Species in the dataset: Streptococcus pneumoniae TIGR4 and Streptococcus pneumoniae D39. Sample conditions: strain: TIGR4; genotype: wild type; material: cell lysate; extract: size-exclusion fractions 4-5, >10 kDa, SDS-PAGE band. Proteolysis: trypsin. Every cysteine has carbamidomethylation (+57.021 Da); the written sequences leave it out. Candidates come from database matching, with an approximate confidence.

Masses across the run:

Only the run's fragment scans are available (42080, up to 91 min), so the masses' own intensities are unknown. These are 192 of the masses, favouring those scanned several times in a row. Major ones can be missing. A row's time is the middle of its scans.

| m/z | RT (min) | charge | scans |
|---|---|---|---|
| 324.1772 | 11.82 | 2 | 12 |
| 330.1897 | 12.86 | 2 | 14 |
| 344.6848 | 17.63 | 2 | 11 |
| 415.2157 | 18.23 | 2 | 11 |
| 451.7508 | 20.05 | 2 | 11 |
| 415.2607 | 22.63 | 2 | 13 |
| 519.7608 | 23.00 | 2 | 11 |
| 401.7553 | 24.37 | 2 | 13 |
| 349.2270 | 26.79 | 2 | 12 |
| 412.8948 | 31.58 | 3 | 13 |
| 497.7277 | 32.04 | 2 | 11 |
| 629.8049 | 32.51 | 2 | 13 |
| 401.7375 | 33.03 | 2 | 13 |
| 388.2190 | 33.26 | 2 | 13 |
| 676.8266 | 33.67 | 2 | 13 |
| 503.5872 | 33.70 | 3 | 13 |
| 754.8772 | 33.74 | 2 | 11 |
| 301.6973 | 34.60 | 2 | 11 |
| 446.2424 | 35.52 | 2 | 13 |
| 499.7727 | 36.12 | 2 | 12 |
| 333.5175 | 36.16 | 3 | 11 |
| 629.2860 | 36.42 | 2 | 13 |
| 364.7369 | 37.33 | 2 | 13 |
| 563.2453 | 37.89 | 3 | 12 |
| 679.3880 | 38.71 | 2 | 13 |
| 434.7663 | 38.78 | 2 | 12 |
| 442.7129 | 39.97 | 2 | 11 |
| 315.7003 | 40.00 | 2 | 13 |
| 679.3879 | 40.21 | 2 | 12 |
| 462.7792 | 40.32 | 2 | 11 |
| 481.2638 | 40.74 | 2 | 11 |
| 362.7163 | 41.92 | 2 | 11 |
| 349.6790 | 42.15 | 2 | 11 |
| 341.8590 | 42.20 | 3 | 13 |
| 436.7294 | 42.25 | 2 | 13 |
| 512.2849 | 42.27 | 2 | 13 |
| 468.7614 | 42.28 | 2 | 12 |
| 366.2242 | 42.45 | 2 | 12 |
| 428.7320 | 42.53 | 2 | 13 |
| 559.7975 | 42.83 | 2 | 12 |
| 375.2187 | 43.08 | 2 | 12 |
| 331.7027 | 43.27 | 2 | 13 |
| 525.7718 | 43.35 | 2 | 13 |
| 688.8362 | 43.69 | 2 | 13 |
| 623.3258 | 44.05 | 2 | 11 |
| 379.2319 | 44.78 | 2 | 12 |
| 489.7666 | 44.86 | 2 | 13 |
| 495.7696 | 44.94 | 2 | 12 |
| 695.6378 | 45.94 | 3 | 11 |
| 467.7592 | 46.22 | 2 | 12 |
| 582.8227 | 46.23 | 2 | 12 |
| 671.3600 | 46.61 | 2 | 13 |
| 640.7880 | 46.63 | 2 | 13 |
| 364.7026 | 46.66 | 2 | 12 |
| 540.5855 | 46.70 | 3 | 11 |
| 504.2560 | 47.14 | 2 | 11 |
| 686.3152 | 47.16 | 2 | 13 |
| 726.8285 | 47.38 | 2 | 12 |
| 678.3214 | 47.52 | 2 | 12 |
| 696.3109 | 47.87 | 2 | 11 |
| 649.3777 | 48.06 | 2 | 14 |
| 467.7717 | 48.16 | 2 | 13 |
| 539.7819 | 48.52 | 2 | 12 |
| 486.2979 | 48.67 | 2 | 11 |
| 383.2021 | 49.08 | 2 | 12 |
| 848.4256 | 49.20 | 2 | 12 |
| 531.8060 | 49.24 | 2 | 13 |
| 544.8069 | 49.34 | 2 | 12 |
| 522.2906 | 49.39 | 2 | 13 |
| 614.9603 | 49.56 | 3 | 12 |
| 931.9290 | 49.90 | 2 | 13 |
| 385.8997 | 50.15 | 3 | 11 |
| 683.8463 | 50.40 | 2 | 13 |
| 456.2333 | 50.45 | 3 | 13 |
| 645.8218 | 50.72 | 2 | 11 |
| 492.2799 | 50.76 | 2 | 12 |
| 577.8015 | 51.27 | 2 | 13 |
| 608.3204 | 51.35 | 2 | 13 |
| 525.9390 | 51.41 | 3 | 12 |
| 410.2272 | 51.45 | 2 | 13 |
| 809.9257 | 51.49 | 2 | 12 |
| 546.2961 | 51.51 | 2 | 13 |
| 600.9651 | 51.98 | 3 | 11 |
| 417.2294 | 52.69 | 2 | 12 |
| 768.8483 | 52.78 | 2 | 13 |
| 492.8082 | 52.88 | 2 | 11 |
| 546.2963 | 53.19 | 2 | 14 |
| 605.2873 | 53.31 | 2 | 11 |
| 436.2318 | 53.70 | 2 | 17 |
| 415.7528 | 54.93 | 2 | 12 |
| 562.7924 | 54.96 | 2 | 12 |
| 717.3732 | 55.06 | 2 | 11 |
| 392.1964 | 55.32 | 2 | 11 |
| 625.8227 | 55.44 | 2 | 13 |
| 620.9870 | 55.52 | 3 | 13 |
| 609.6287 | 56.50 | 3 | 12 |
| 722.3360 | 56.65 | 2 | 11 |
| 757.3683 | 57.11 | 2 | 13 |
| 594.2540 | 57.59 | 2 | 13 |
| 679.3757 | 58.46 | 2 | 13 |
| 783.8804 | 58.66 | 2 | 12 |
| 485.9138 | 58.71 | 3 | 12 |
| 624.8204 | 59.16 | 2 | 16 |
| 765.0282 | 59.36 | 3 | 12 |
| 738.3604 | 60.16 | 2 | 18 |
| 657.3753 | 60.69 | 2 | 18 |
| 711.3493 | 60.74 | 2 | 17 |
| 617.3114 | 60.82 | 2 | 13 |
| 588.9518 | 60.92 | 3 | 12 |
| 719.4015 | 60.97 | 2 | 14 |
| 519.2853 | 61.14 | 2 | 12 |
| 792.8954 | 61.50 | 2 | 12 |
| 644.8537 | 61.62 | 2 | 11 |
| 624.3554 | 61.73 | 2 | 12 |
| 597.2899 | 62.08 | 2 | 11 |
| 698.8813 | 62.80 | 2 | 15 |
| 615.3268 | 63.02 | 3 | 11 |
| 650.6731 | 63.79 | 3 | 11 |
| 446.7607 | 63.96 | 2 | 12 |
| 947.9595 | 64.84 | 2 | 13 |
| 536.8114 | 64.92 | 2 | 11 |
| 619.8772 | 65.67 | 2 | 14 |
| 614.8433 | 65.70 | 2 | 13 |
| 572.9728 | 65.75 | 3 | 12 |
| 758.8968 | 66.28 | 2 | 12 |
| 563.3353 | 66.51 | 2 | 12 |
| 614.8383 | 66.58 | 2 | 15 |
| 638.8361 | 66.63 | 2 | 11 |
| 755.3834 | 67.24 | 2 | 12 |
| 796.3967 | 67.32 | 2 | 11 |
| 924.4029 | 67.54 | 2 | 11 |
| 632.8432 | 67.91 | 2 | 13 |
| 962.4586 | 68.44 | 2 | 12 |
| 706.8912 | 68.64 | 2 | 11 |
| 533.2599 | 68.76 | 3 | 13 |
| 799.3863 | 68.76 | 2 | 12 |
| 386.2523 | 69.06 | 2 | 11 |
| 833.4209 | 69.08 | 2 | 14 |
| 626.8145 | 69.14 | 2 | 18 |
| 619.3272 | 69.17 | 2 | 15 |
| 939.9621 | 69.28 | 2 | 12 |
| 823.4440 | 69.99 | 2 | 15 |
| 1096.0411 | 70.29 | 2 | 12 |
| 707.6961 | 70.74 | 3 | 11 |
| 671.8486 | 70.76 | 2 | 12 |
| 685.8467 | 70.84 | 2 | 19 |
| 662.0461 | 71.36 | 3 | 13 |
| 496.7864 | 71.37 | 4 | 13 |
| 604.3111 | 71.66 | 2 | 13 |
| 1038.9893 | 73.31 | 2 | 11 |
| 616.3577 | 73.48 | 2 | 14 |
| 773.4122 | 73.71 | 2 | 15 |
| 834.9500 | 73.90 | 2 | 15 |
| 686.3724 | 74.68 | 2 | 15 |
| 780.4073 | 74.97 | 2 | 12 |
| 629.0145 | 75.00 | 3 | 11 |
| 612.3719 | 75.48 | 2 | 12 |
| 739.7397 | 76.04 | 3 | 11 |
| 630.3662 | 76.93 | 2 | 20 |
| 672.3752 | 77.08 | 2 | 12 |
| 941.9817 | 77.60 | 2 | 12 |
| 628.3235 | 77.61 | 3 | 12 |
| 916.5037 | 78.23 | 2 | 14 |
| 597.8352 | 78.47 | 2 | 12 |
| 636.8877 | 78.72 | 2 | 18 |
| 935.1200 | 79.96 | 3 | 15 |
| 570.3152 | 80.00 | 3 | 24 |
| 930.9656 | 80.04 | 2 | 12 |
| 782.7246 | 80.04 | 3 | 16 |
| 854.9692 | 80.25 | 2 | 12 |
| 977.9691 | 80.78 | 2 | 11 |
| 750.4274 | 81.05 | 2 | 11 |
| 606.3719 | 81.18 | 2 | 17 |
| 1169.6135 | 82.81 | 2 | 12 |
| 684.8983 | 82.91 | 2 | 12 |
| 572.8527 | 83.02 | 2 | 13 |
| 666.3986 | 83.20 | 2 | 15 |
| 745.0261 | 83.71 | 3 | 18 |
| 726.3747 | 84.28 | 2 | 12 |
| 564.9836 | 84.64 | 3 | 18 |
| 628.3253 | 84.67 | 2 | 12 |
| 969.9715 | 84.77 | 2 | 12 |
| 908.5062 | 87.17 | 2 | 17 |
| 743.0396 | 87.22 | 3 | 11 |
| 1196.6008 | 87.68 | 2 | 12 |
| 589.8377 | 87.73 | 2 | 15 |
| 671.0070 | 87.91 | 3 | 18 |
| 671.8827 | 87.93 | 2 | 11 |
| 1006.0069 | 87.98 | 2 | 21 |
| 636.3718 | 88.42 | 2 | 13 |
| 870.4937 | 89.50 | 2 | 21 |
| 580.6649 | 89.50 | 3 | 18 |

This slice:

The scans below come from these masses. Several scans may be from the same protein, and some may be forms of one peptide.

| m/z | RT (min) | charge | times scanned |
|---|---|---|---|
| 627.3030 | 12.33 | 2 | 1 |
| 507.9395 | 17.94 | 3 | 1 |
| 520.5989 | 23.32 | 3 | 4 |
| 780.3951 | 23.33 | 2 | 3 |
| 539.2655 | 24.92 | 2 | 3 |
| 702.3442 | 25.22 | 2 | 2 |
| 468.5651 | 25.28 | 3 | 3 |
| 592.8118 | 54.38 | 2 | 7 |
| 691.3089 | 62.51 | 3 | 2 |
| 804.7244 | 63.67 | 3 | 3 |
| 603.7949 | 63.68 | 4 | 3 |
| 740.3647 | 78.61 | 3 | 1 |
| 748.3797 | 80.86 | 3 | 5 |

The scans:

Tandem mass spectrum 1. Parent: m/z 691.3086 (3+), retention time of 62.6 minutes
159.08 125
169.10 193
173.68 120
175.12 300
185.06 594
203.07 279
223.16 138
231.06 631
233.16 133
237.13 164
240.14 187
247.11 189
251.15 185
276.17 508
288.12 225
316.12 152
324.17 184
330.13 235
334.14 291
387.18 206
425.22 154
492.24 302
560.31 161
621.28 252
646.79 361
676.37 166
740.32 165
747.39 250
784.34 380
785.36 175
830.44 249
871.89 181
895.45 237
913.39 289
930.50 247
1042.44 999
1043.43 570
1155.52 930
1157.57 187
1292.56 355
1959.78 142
Fragment assignments: y1 = 175.12, y2 = 276.17, y4 = 492.24, y5 = 621.28, y6 = 784.34, y7 = 913.39, y8 = 1042.44, y9 = 1155.52, y10 = 1292.56, y10^2 = 646.79, y14^2 = 871.89, b2 = 231.06, b3 = 330.13, a2 = 203.07, int HL-CO = 223.16, int VH = 237.13, int HL = 251.15, int SVH = 324.17, int TSVH = 425.22
Candidate sequences:
* DDVYTSVHLEEYESETR [0.99]
Source protein: DNA-directed RNA polymerase subunit beta (rpoB, Q97NQ7)

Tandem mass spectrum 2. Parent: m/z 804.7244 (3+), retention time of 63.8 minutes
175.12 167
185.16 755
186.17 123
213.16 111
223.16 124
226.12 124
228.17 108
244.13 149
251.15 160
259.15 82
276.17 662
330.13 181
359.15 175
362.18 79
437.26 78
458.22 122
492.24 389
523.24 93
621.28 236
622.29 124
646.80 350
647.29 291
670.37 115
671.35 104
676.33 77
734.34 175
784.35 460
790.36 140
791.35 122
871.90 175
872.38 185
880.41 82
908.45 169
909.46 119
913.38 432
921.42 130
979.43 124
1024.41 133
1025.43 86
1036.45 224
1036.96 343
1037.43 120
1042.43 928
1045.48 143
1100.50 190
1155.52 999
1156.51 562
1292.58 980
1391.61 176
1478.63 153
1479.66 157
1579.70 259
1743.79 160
Relative to scan 1, this peptide measures about 340.25 Da heavier. Recurring here: that scan's y4, y5, y6, y7, y8, y9, y10 and y14^2. Moved by the same mass: scan 1's b3 to 670.37 (b6 here).
Fragment assignments: y1 = 175.12, y2 = 276.17, y4 = 492.24, y5 = 621.28, y6 = 784.35, y7 = 913.38, y8 = 1042.43, y9 = 1155.52, y10 = 1292.58, y13 = 1579.70, y13^2 = 790.36, y14^2 = 871.90, y15^2 = 921.42, y17^2 = 1036.45, y18^2 = 1100.50, b2 = 213.16, b6 = 670.37, y8-H2O = 1024.41, a2 = 185.16, int VK = 228.17, int KD = 244.13, int HL = 251.15, int DDV = 330.13, int KDD = 359.15, int VKDD = 458.22, a2+i = 186.17, y17^2+i = 1036.96
Candidate sequences:
* LVKDDVYTSVHLEEYESETR [0.99]
Source protein: DNA-directed RNA polymerase subunit beta (rpoB, Q97NQ7)

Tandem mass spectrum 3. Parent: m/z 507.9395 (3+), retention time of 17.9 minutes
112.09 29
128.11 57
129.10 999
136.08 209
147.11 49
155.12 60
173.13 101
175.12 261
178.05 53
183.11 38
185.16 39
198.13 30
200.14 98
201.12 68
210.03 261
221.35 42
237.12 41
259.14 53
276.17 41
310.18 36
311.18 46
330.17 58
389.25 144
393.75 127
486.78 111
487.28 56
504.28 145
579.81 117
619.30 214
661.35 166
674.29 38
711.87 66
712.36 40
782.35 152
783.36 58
Fragment assignments: y1 = 175.12, y6^2 = 393.75, y8^2 = 486.78, y10^2 = 579.81, y11^2 = 661.35, y12^2 = 711.87, b2 = 201.12, b2-H2O = 183.11, a2 = 173.13, R-NH3 immonium = 112.09, Y immonium = 136.08
Candidate sequences:
* VTYADADKVEVRR [0.99]
Source protein: DNA-directed RNA polymerase subunit beta (rpoB, Q97NQ7)

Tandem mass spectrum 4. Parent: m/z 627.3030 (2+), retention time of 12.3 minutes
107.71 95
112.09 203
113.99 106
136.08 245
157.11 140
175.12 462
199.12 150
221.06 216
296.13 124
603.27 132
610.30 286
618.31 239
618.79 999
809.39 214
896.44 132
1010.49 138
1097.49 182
Fragment assignments: y1 = 175.12, y7 = 809.39, y10 = 1097.49, y1-H2O = 157.11, prec-H2O^2 = 618.31, prec-NH3^2 = 618.79, R-NH3 immonium = 112.09, Y immonium = 136.08
Candidate sequences:
* RSNSGTAYNQR [0.90]
Source protein: DNA-directed RNA polymerase subunit beta (rpoB, Q97NQ7)

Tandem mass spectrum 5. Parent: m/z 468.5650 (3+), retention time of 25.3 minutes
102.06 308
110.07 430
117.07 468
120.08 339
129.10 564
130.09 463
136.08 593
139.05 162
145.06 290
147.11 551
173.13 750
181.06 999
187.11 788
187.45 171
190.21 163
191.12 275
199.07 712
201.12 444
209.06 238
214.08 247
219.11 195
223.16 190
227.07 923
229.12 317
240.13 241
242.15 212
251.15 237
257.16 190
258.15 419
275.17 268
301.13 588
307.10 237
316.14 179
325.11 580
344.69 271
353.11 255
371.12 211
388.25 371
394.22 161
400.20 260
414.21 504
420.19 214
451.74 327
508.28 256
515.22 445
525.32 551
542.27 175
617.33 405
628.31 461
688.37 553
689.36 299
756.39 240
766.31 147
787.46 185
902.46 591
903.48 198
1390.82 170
Fragment assignments: y1 = 147.11, y2 = 275.17, y3 = 388.25, y4 = 525.32, y5 = 688.37, y5^2 = 344.69, y6 = 787.46, y6^2 = 394.22, y7 = 902.46, y7^2 = 451.74, y8^2 = 508.28, y1-H2O = 129.10, y1-NH3 = 130.09, y2-H2O = 257.16, y2-NH3 = 258.15, b2-H2O = 227.07, b4-H2O = 371.12, a1 = 102.06, int YHI = 414.21, int DVYH = 515.22, int YHIQ = 542.27, H immonium = 110.07, Y immonium = 136.08
Candidate sequences:
* EDGSLDVYHIQK [0.99]
Source protein: DNA-directed RNA polymerase subunit beta (rpoB, Q97NQ7)

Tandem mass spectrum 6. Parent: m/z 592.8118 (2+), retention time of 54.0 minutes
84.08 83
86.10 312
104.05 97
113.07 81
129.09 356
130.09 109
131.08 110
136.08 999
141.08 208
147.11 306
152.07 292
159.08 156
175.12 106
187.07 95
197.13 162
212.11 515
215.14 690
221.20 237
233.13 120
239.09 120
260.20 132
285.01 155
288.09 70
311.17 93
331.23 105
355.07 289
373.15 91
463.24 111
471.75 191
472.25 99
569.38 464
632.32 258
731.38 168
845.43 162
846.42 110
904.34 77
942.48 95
Fragment assignments: y1 = 147.11, y2 = 260.20, y3 = 331.23, y6 = 632.32, y8 = 845.43, y9 = 942.48, y9^2 = 471.75, y1-NH3 = 130.09, y9-NH3^2 = 463.24, a2 = 215.14, int PNV = 311.17, K-NH3 immonium = 84.08, L/I immonium = 86.10
Candidate sequences:
* EIPNVGEDALK [0.99]
Source protein: DNA-directed RNA polymerase subunit beta (rpoB, Q97NQ7)

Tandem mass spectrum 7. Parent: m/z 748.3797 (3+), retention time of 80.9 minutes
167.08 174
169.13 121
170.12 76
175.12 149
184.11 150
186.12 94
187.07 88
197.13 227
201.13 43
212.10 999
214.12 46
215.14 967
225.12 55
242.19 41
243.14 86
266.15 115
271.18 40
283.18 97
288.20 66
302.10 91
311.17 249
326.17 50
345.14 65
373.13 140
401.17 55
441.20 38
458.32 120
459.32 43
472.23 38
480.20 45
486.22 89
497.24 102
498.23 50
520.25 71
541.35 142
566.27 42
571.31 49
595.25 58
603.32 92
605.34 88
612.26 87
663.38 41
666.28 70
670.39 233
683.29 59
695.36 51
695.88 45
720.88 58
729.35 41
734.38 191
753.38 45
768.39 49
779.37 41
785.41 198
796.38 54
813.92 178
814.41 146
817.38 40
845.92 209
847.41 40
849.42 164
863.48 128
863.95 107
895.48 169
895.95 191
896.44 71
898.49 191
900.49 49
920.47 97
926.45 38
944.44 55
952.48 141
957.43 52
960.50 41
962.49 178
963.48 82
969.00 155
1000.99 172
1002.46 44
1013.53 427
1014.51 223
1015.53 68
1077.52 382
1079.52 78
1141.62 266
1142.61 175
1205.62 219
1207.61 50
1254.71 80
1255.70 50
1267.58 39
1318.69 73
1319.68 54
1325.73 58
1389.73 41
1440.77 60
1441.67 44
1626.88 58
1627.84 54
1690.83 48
Relative to scan 6, this peptide measures about 1058.51 Da heavier. Shifted by that mass, divided by the ion's charge: scan 6's y1 to 1205.62 (y10 here), y2 to 1318.69 (y11 here), y3 to 1389.73 (y12 here), y6 to 1690.83 (y15 here), y9^2 to 1000.99 (y18^2 here).
Fragment assignments: y1 = 175.12, y2 = 288.20, y5 = 605.34, y6 = 734.38, y7 = 849.42, y8 = 962.49, y9 = 1077.52, y10 = 1205.62, y10^2 = 603.32, y11 = 1318.69, y12 = 1389.73, y12^2 = 695.36, y15 = 1690.83, y15^2 = 845.92, y17^2 = 952.48, y18^2 = 1000.99, b2 = 243.14, y2-NH3 = 271.18, y7-CH4SO = 785.41, y9-CH4SO = 1013.53, y10-CH4SO = 1141.62, y10-CH4SO^2 = 571.31, y11-CH4SO = 1254.71, y12-CH4SO = 1325.73, y12-CH4SO^2 = 663.38, y13-CH4SO = 1440.77, y15-CH4SO^2 = 813.92, y18-CH4SO^2 = 969.00, b2-H2O = 225.12, a2 = 215.14, int GED = 302.10, int PNV = 311.17, int GEDA = 373.13, int VGED = 401.17, int PNVGE = 497.24, int PNVGED = 612.26
Candidate sequences:
* EIPNVGEDALKDLDEM[Oxidation]GIIR [0.99]
Source protein: DNA-directed RNA polymerase subunit beta (rpoB, Q97NQ7)

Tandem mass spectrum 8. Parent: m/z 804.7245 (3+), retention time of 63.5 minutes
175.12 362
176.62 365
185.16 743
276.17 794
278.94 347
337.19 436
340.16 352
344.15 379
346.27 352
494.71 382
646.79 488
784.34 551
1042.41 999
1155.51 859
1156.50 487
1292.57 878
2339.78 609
Same precursor as scan 2 and at about the same time. The peaks in common include scan 2's y1, y2, y6, y8, y9 and y10.
Fragment assignments: y1 = 175.12, y2 = 276.17, y6 = 784.34, y8 = 1042.41, y9 = 1155.51, y10 = 1292.57, y10^2 = 646.79, a2 = 185.16
Candidate sequences:
* LVKDDVYTSVHLEEYESETR [0.90]
Source protein: DNA-directed RNA polymerase subunit beta (rpoB, Q97NQ7)

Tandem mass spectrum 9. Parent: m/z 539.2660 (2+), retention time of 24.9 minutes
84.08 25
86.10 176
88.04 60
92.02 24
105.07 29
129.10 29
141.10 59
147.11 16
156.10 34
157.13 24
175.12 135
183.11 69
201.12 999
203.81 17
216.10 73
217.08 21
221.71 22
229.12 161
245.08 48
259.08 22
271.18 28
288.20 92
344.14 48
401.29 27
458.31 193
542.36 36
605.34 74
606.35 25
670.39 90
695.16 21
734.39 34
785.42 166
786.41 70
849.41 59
Compared with scan 7, this peptide measures about 1165.60 Da lighter. Shared peaks include that scan's y1, y2, y5, y6 and y7.
Fragment assignments: y1 = 175.12, y2 = 288.20, y3 = 401.29, y4 = 458.31, y5 = 605.34, y6 = 734.39, y7 = 849.41, b2 = 229.12, b3 = 344.14, y2-NH3 = 271.18, y6-CH4SO = 670.39, y7-CH4SO = 785.42, a1 = 88.04, a2 = 201.12, int DE-CO = 217.08, int DE = 245.08, L/I immonium = 86.10
Candidate sequences:
* DLDEM[Oxidation]GIIR [0.99]
Source protein: DNA-directed RNA polymerase subunit beta (rpoB, Q97NQ7)

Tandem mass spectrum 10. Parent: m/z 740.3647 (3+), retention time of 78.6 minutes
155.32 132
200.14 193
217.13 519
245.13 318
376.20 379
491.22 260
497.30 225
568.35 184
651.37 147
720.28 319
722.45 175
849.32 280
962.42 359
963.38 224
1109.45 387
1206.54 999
Fragment assignments: y3 = 376.20, y4 = 491.22, y6 = 720.28, y7 = 849.32, y8 = 962.42, y10 = 1206.54, b5 = 497.30, b6 = 568.35, a2 = 200.14, int PF-CO = 217.13, int PF = 245.13
Candidate sequences:
* QVVAVATACIPFLENDDSNR [0.90]
Source protein: DNA-directed RNA polymerase subunit beta (rpoB, Q97NQ7)

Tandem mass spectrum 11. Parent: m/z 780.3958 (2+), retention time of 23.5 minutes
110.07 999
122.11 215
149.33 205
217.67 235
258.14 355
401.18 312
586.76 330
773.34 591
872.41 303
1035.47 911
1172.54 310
Fragment assignments: b3 = 401.18, b7 = 773.34, b8 = 872.41, b9 = 1035.47, b10 = 1172.54, b10^2 = 586.76, y2-NH3 = 258.14, H immonium = 110.07
Candidate sequences:
* REDGSLDVYHIQK [0.90]
Source protein: DNA-directed RNA polymerase subunit beta (rpoB, Q97NQ7)

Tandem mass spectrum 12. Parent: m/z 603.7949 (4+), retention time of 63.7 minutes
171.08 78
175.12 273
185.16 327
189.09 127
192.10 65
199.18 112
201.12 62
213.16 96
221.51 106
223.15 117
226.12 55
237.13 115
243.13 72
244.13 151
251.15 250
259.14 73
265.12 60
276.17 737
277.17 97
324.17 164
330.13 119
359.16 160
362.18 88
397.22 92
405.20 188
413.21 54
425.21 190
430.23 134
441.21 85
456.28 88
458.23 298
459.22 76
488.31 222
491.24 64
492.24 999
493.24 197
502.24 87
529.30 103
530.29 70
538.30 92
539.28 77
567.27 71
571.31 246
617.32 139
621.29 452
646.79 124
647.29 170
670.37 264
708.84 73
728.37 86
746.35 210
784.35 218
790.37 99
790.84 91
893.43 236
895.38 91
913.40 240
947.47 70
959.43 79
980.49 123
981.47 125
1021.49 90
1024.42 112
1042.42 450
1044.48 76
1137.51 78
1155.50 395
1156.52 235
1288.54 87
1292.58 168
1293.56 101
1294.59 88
The same neutral mass as scan 2, at another charge and at about the same time. Recurring here: that scan's y2, y4, y5, y6, y8, y9, y10 and y13^2.
Fragment assignments: y1 = 175.12, y2 = 276.17, y3 = 405.20, y4 = 492.24, y5 = 621.29, y6 = 784.35, y7 = 913.40, y8 = 1042.42, y9 = 1155.50, y10 = 1292.58, y10^2 = 646.79, y13^2 = 790.37, b2 = 213.16, b4 = 456.28, b5 = 571.31, b6 = 670.37, y2-NH3 = 259.14, y7-H2O = 895.38, y8-H2O = 1024.42, y9-H2O = 1137.51, a2 = 185.16, int TS-H2O = 171.08, int TS = 189.09, int HL-CO = 223.15, int LE = 243.13, int KD = 244.13, int HL = 251.15, int YT = 265.12, int SVH = 324.17, int DDV = 330.13, int KDD = 359.16, int TSVH = 425.21, int VKDD = 458.23, y10^2+i = 647.29
Candidate sequences:
* LVKDDVYTSVHLEEYESETR [0.99]
Source protein: DNA-directed RNA polymerase subunit beta (rpoB, Q97NQ7)

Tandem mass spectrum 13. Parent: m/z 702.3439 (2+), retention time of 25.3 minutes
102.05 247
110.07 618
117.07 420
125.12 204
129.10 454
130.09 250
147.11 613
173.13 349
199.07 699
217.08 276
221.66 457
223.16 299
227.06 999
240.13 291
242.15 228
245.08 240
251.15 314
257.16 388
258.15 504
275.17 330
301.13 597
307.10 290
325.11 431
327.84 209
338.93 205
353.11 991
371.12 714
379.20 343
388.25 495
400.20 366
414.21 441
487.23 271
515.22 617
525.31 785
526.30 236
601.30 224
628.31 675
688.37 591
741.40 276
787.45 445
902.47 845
Same neutral mass as scan 5, in a different charge state and at about the same time. The peaks in common include scan 5's y1, y2, y3, y4, y5, y6 and y7.
Fragment assignments: y1 = 147.11, y2 = 275.17, y3 = 388.25, y4 = 525.31, y5 = 688.37, y6 = 787.45, y7 = 902.47, b2 = 245.08, y1-H2O = 129.10, y1-NH3 = 130.09, y2-H2O = 257.16, b2-H2O = 227.06, b4-H2O = 371.12, a1 = 102.05, a2 = 217.08, int HI-CO = 223.16, int IQ = 242.15, int HI = 251.15, int YH = 301.13, int VYH = 400.20, int YHI = 414.21, int DVYH = 515.22, H immonium = 110.07
Candidate sequences:
* EDGSLDVYHIQK [0.99]
Source protein: DNA-directed RNA polymerase subunit beta (rpoB, Q97NQ7)

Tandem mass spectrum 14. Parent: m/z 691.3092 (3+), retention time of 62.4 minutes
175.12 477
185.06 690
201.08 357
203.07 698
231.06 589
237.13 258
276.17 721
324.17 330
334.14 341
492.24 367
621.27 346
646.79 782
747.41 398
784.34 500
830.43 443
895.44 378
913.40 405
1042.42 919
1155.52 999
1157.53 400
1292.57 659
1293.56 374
Same precursor as scan 1 and at about the same time. Shared peaks include scan 1's y4, y5, y6, y7, y8, y9, y10 and y10^2.
Fragment assignments: y1 = 175.12, y2 = 276.17, y4 = 492.24, y5 = 621.27, y6 = 784.34, y7 = 913.40, y8 = 1042.42, y9 = 1155.52, y10 = 1292.57, y10^2 = 646.79, b2 = 231.06, a2 = 203.07, int VH = 237.13
Candidate sequences:
* DDVYTSVHLEEYESETR [0.99]
Source protein: DNA-directed RNA polymerase subunit beta (rpoB, Q97NQ7)

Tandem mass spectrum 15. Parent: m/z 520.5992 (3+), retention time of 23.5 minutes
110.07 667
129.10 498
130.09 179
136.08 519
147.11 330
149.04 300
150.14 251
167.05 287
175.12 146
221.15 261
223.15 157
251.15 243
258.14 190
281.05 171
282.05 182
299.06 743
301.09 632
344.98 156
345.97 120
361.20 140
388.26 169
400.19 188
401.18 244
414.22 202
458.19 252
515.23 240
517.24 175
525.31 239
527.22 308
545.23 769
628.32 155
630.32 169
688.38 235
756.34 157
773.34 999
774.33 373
Against scan 13, this peptide measures about 156.10 Da heavier. The peaks in common include scan 13's y1, y3, y4 and y5. Moved by the same mass: that scan's b2 to 401.18 (b3 here).
Fragment assignments: y1 = 147.11, y3 = 388.26, y4 = 525.31, y5 = 688.38, b3 = 401.18, b4 = 458.19, b5 = 545.23, b7 = 773.34, y1-H2O = 129.10, y1-NH3 = 130.09, y2-NH3 = 258.14, b5-H2O = 527.22, a5 = 517.24, int HI = 251.15, int YHI = 414.22, H immonium = 110.07, Y immonium = 136.08
Candidate sequences:
* REDGSLDVYHIQK [0.99]
Source protein: DNA-directed RNA polymerase subunit beta (rpoB, Q97NQ7)

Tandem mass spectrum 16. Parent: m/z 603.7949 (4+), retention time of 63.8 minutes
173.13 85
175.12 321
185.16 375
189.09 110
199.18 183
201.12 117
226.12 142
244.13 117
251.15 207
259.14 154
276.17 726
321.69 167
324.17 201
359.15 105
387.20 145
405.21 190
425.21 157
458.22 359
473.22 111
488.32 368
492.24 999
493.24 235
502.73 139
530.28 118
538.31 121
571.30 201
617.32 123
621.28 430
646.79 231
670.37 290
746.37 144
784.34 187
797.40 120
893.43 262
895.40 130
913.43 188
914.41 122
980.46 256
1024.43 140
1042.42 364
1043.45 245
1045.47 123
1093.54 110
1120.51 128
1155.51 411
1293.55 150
Same precursor as scan 12 and at about the same time. The peaks in common include that scan's y2, y3, y4, y5, y6, y8, y9 and y10^2.
Fragment assignments: y1 = 175.12, y2 = 276.17, y3 = 405.21, y4 = 492.24, y5 = 621.28, y6 = 784.34, y8 = 1042.42, y9 = 1155.51, y10^2 = 646.79, b5 = 571.30, b6 = 670.37, y2-NH3 = 259.14, y3-H2O = 387.20, y7-H2O = 895.40, y8-H2O = 1024.43, a2 = 185.16, int KD = 244.13, int HL = 251.15, int SVH = 324.17, int TSVH = 425.21, int VKDD = 458.22
Candidate sequences:
* LVKDDVYTSVHLEEYESETR [0.99]
Source protein: DNA-directed RNA polymerase subunit beta (rpoB, Q97NQ7)

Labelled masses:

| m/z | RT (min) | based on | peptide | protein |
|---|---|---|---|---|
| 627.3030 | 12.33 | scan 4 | RSNSGTAYNQR | rpoB |
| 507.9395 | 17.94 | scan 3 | VTYADADKVEVRR | rpoB |
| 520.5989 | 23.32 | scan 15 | REDGSLDVYHIQK | rpoB |
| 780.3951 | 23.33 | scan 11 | REDGSLDVYHIQK | rpoB |
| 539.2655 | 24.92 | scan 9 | DLDEM[Oxidation]GIIR | rpoB |
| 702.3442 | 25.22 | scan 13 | EDGSLDVYHIQK | rpoB |
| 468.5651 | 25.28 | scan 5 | EDGSLDVYHIQK | rpoB |
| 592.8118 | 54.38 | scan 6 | EIPNVGEDALK | rpoB |
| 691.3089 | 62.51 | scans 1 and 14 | DDVYTSVHLEEYESETR | rpoB |
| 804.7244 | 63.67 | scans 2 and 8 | LVKDDVYTSVHLEEYESETR | rpoB |
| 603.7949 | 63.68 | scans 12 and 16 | LVKDDVYTSVHLEEYESETR | rpoB |
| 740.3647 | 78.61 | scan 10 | QVVAVATACIPFLENDDSNR | rpoB |
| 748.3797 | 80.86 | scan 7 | EIPNVGEDALKDLDEM[Oxidation]GIIR | rpoB |

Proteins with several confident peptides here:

- Scans 1, 2, 3, 4, 5, 6, 7, 8, 9, 10, 11, 12, 13, 14, 15 and 16: 10 peptides of DNA-directed RNA polymerase subunit beta (rpoB, Q97NQ7). These scans cover residues 621-640, 686-710, 713-723, 777-796 and 808-827 of its 1203 residues.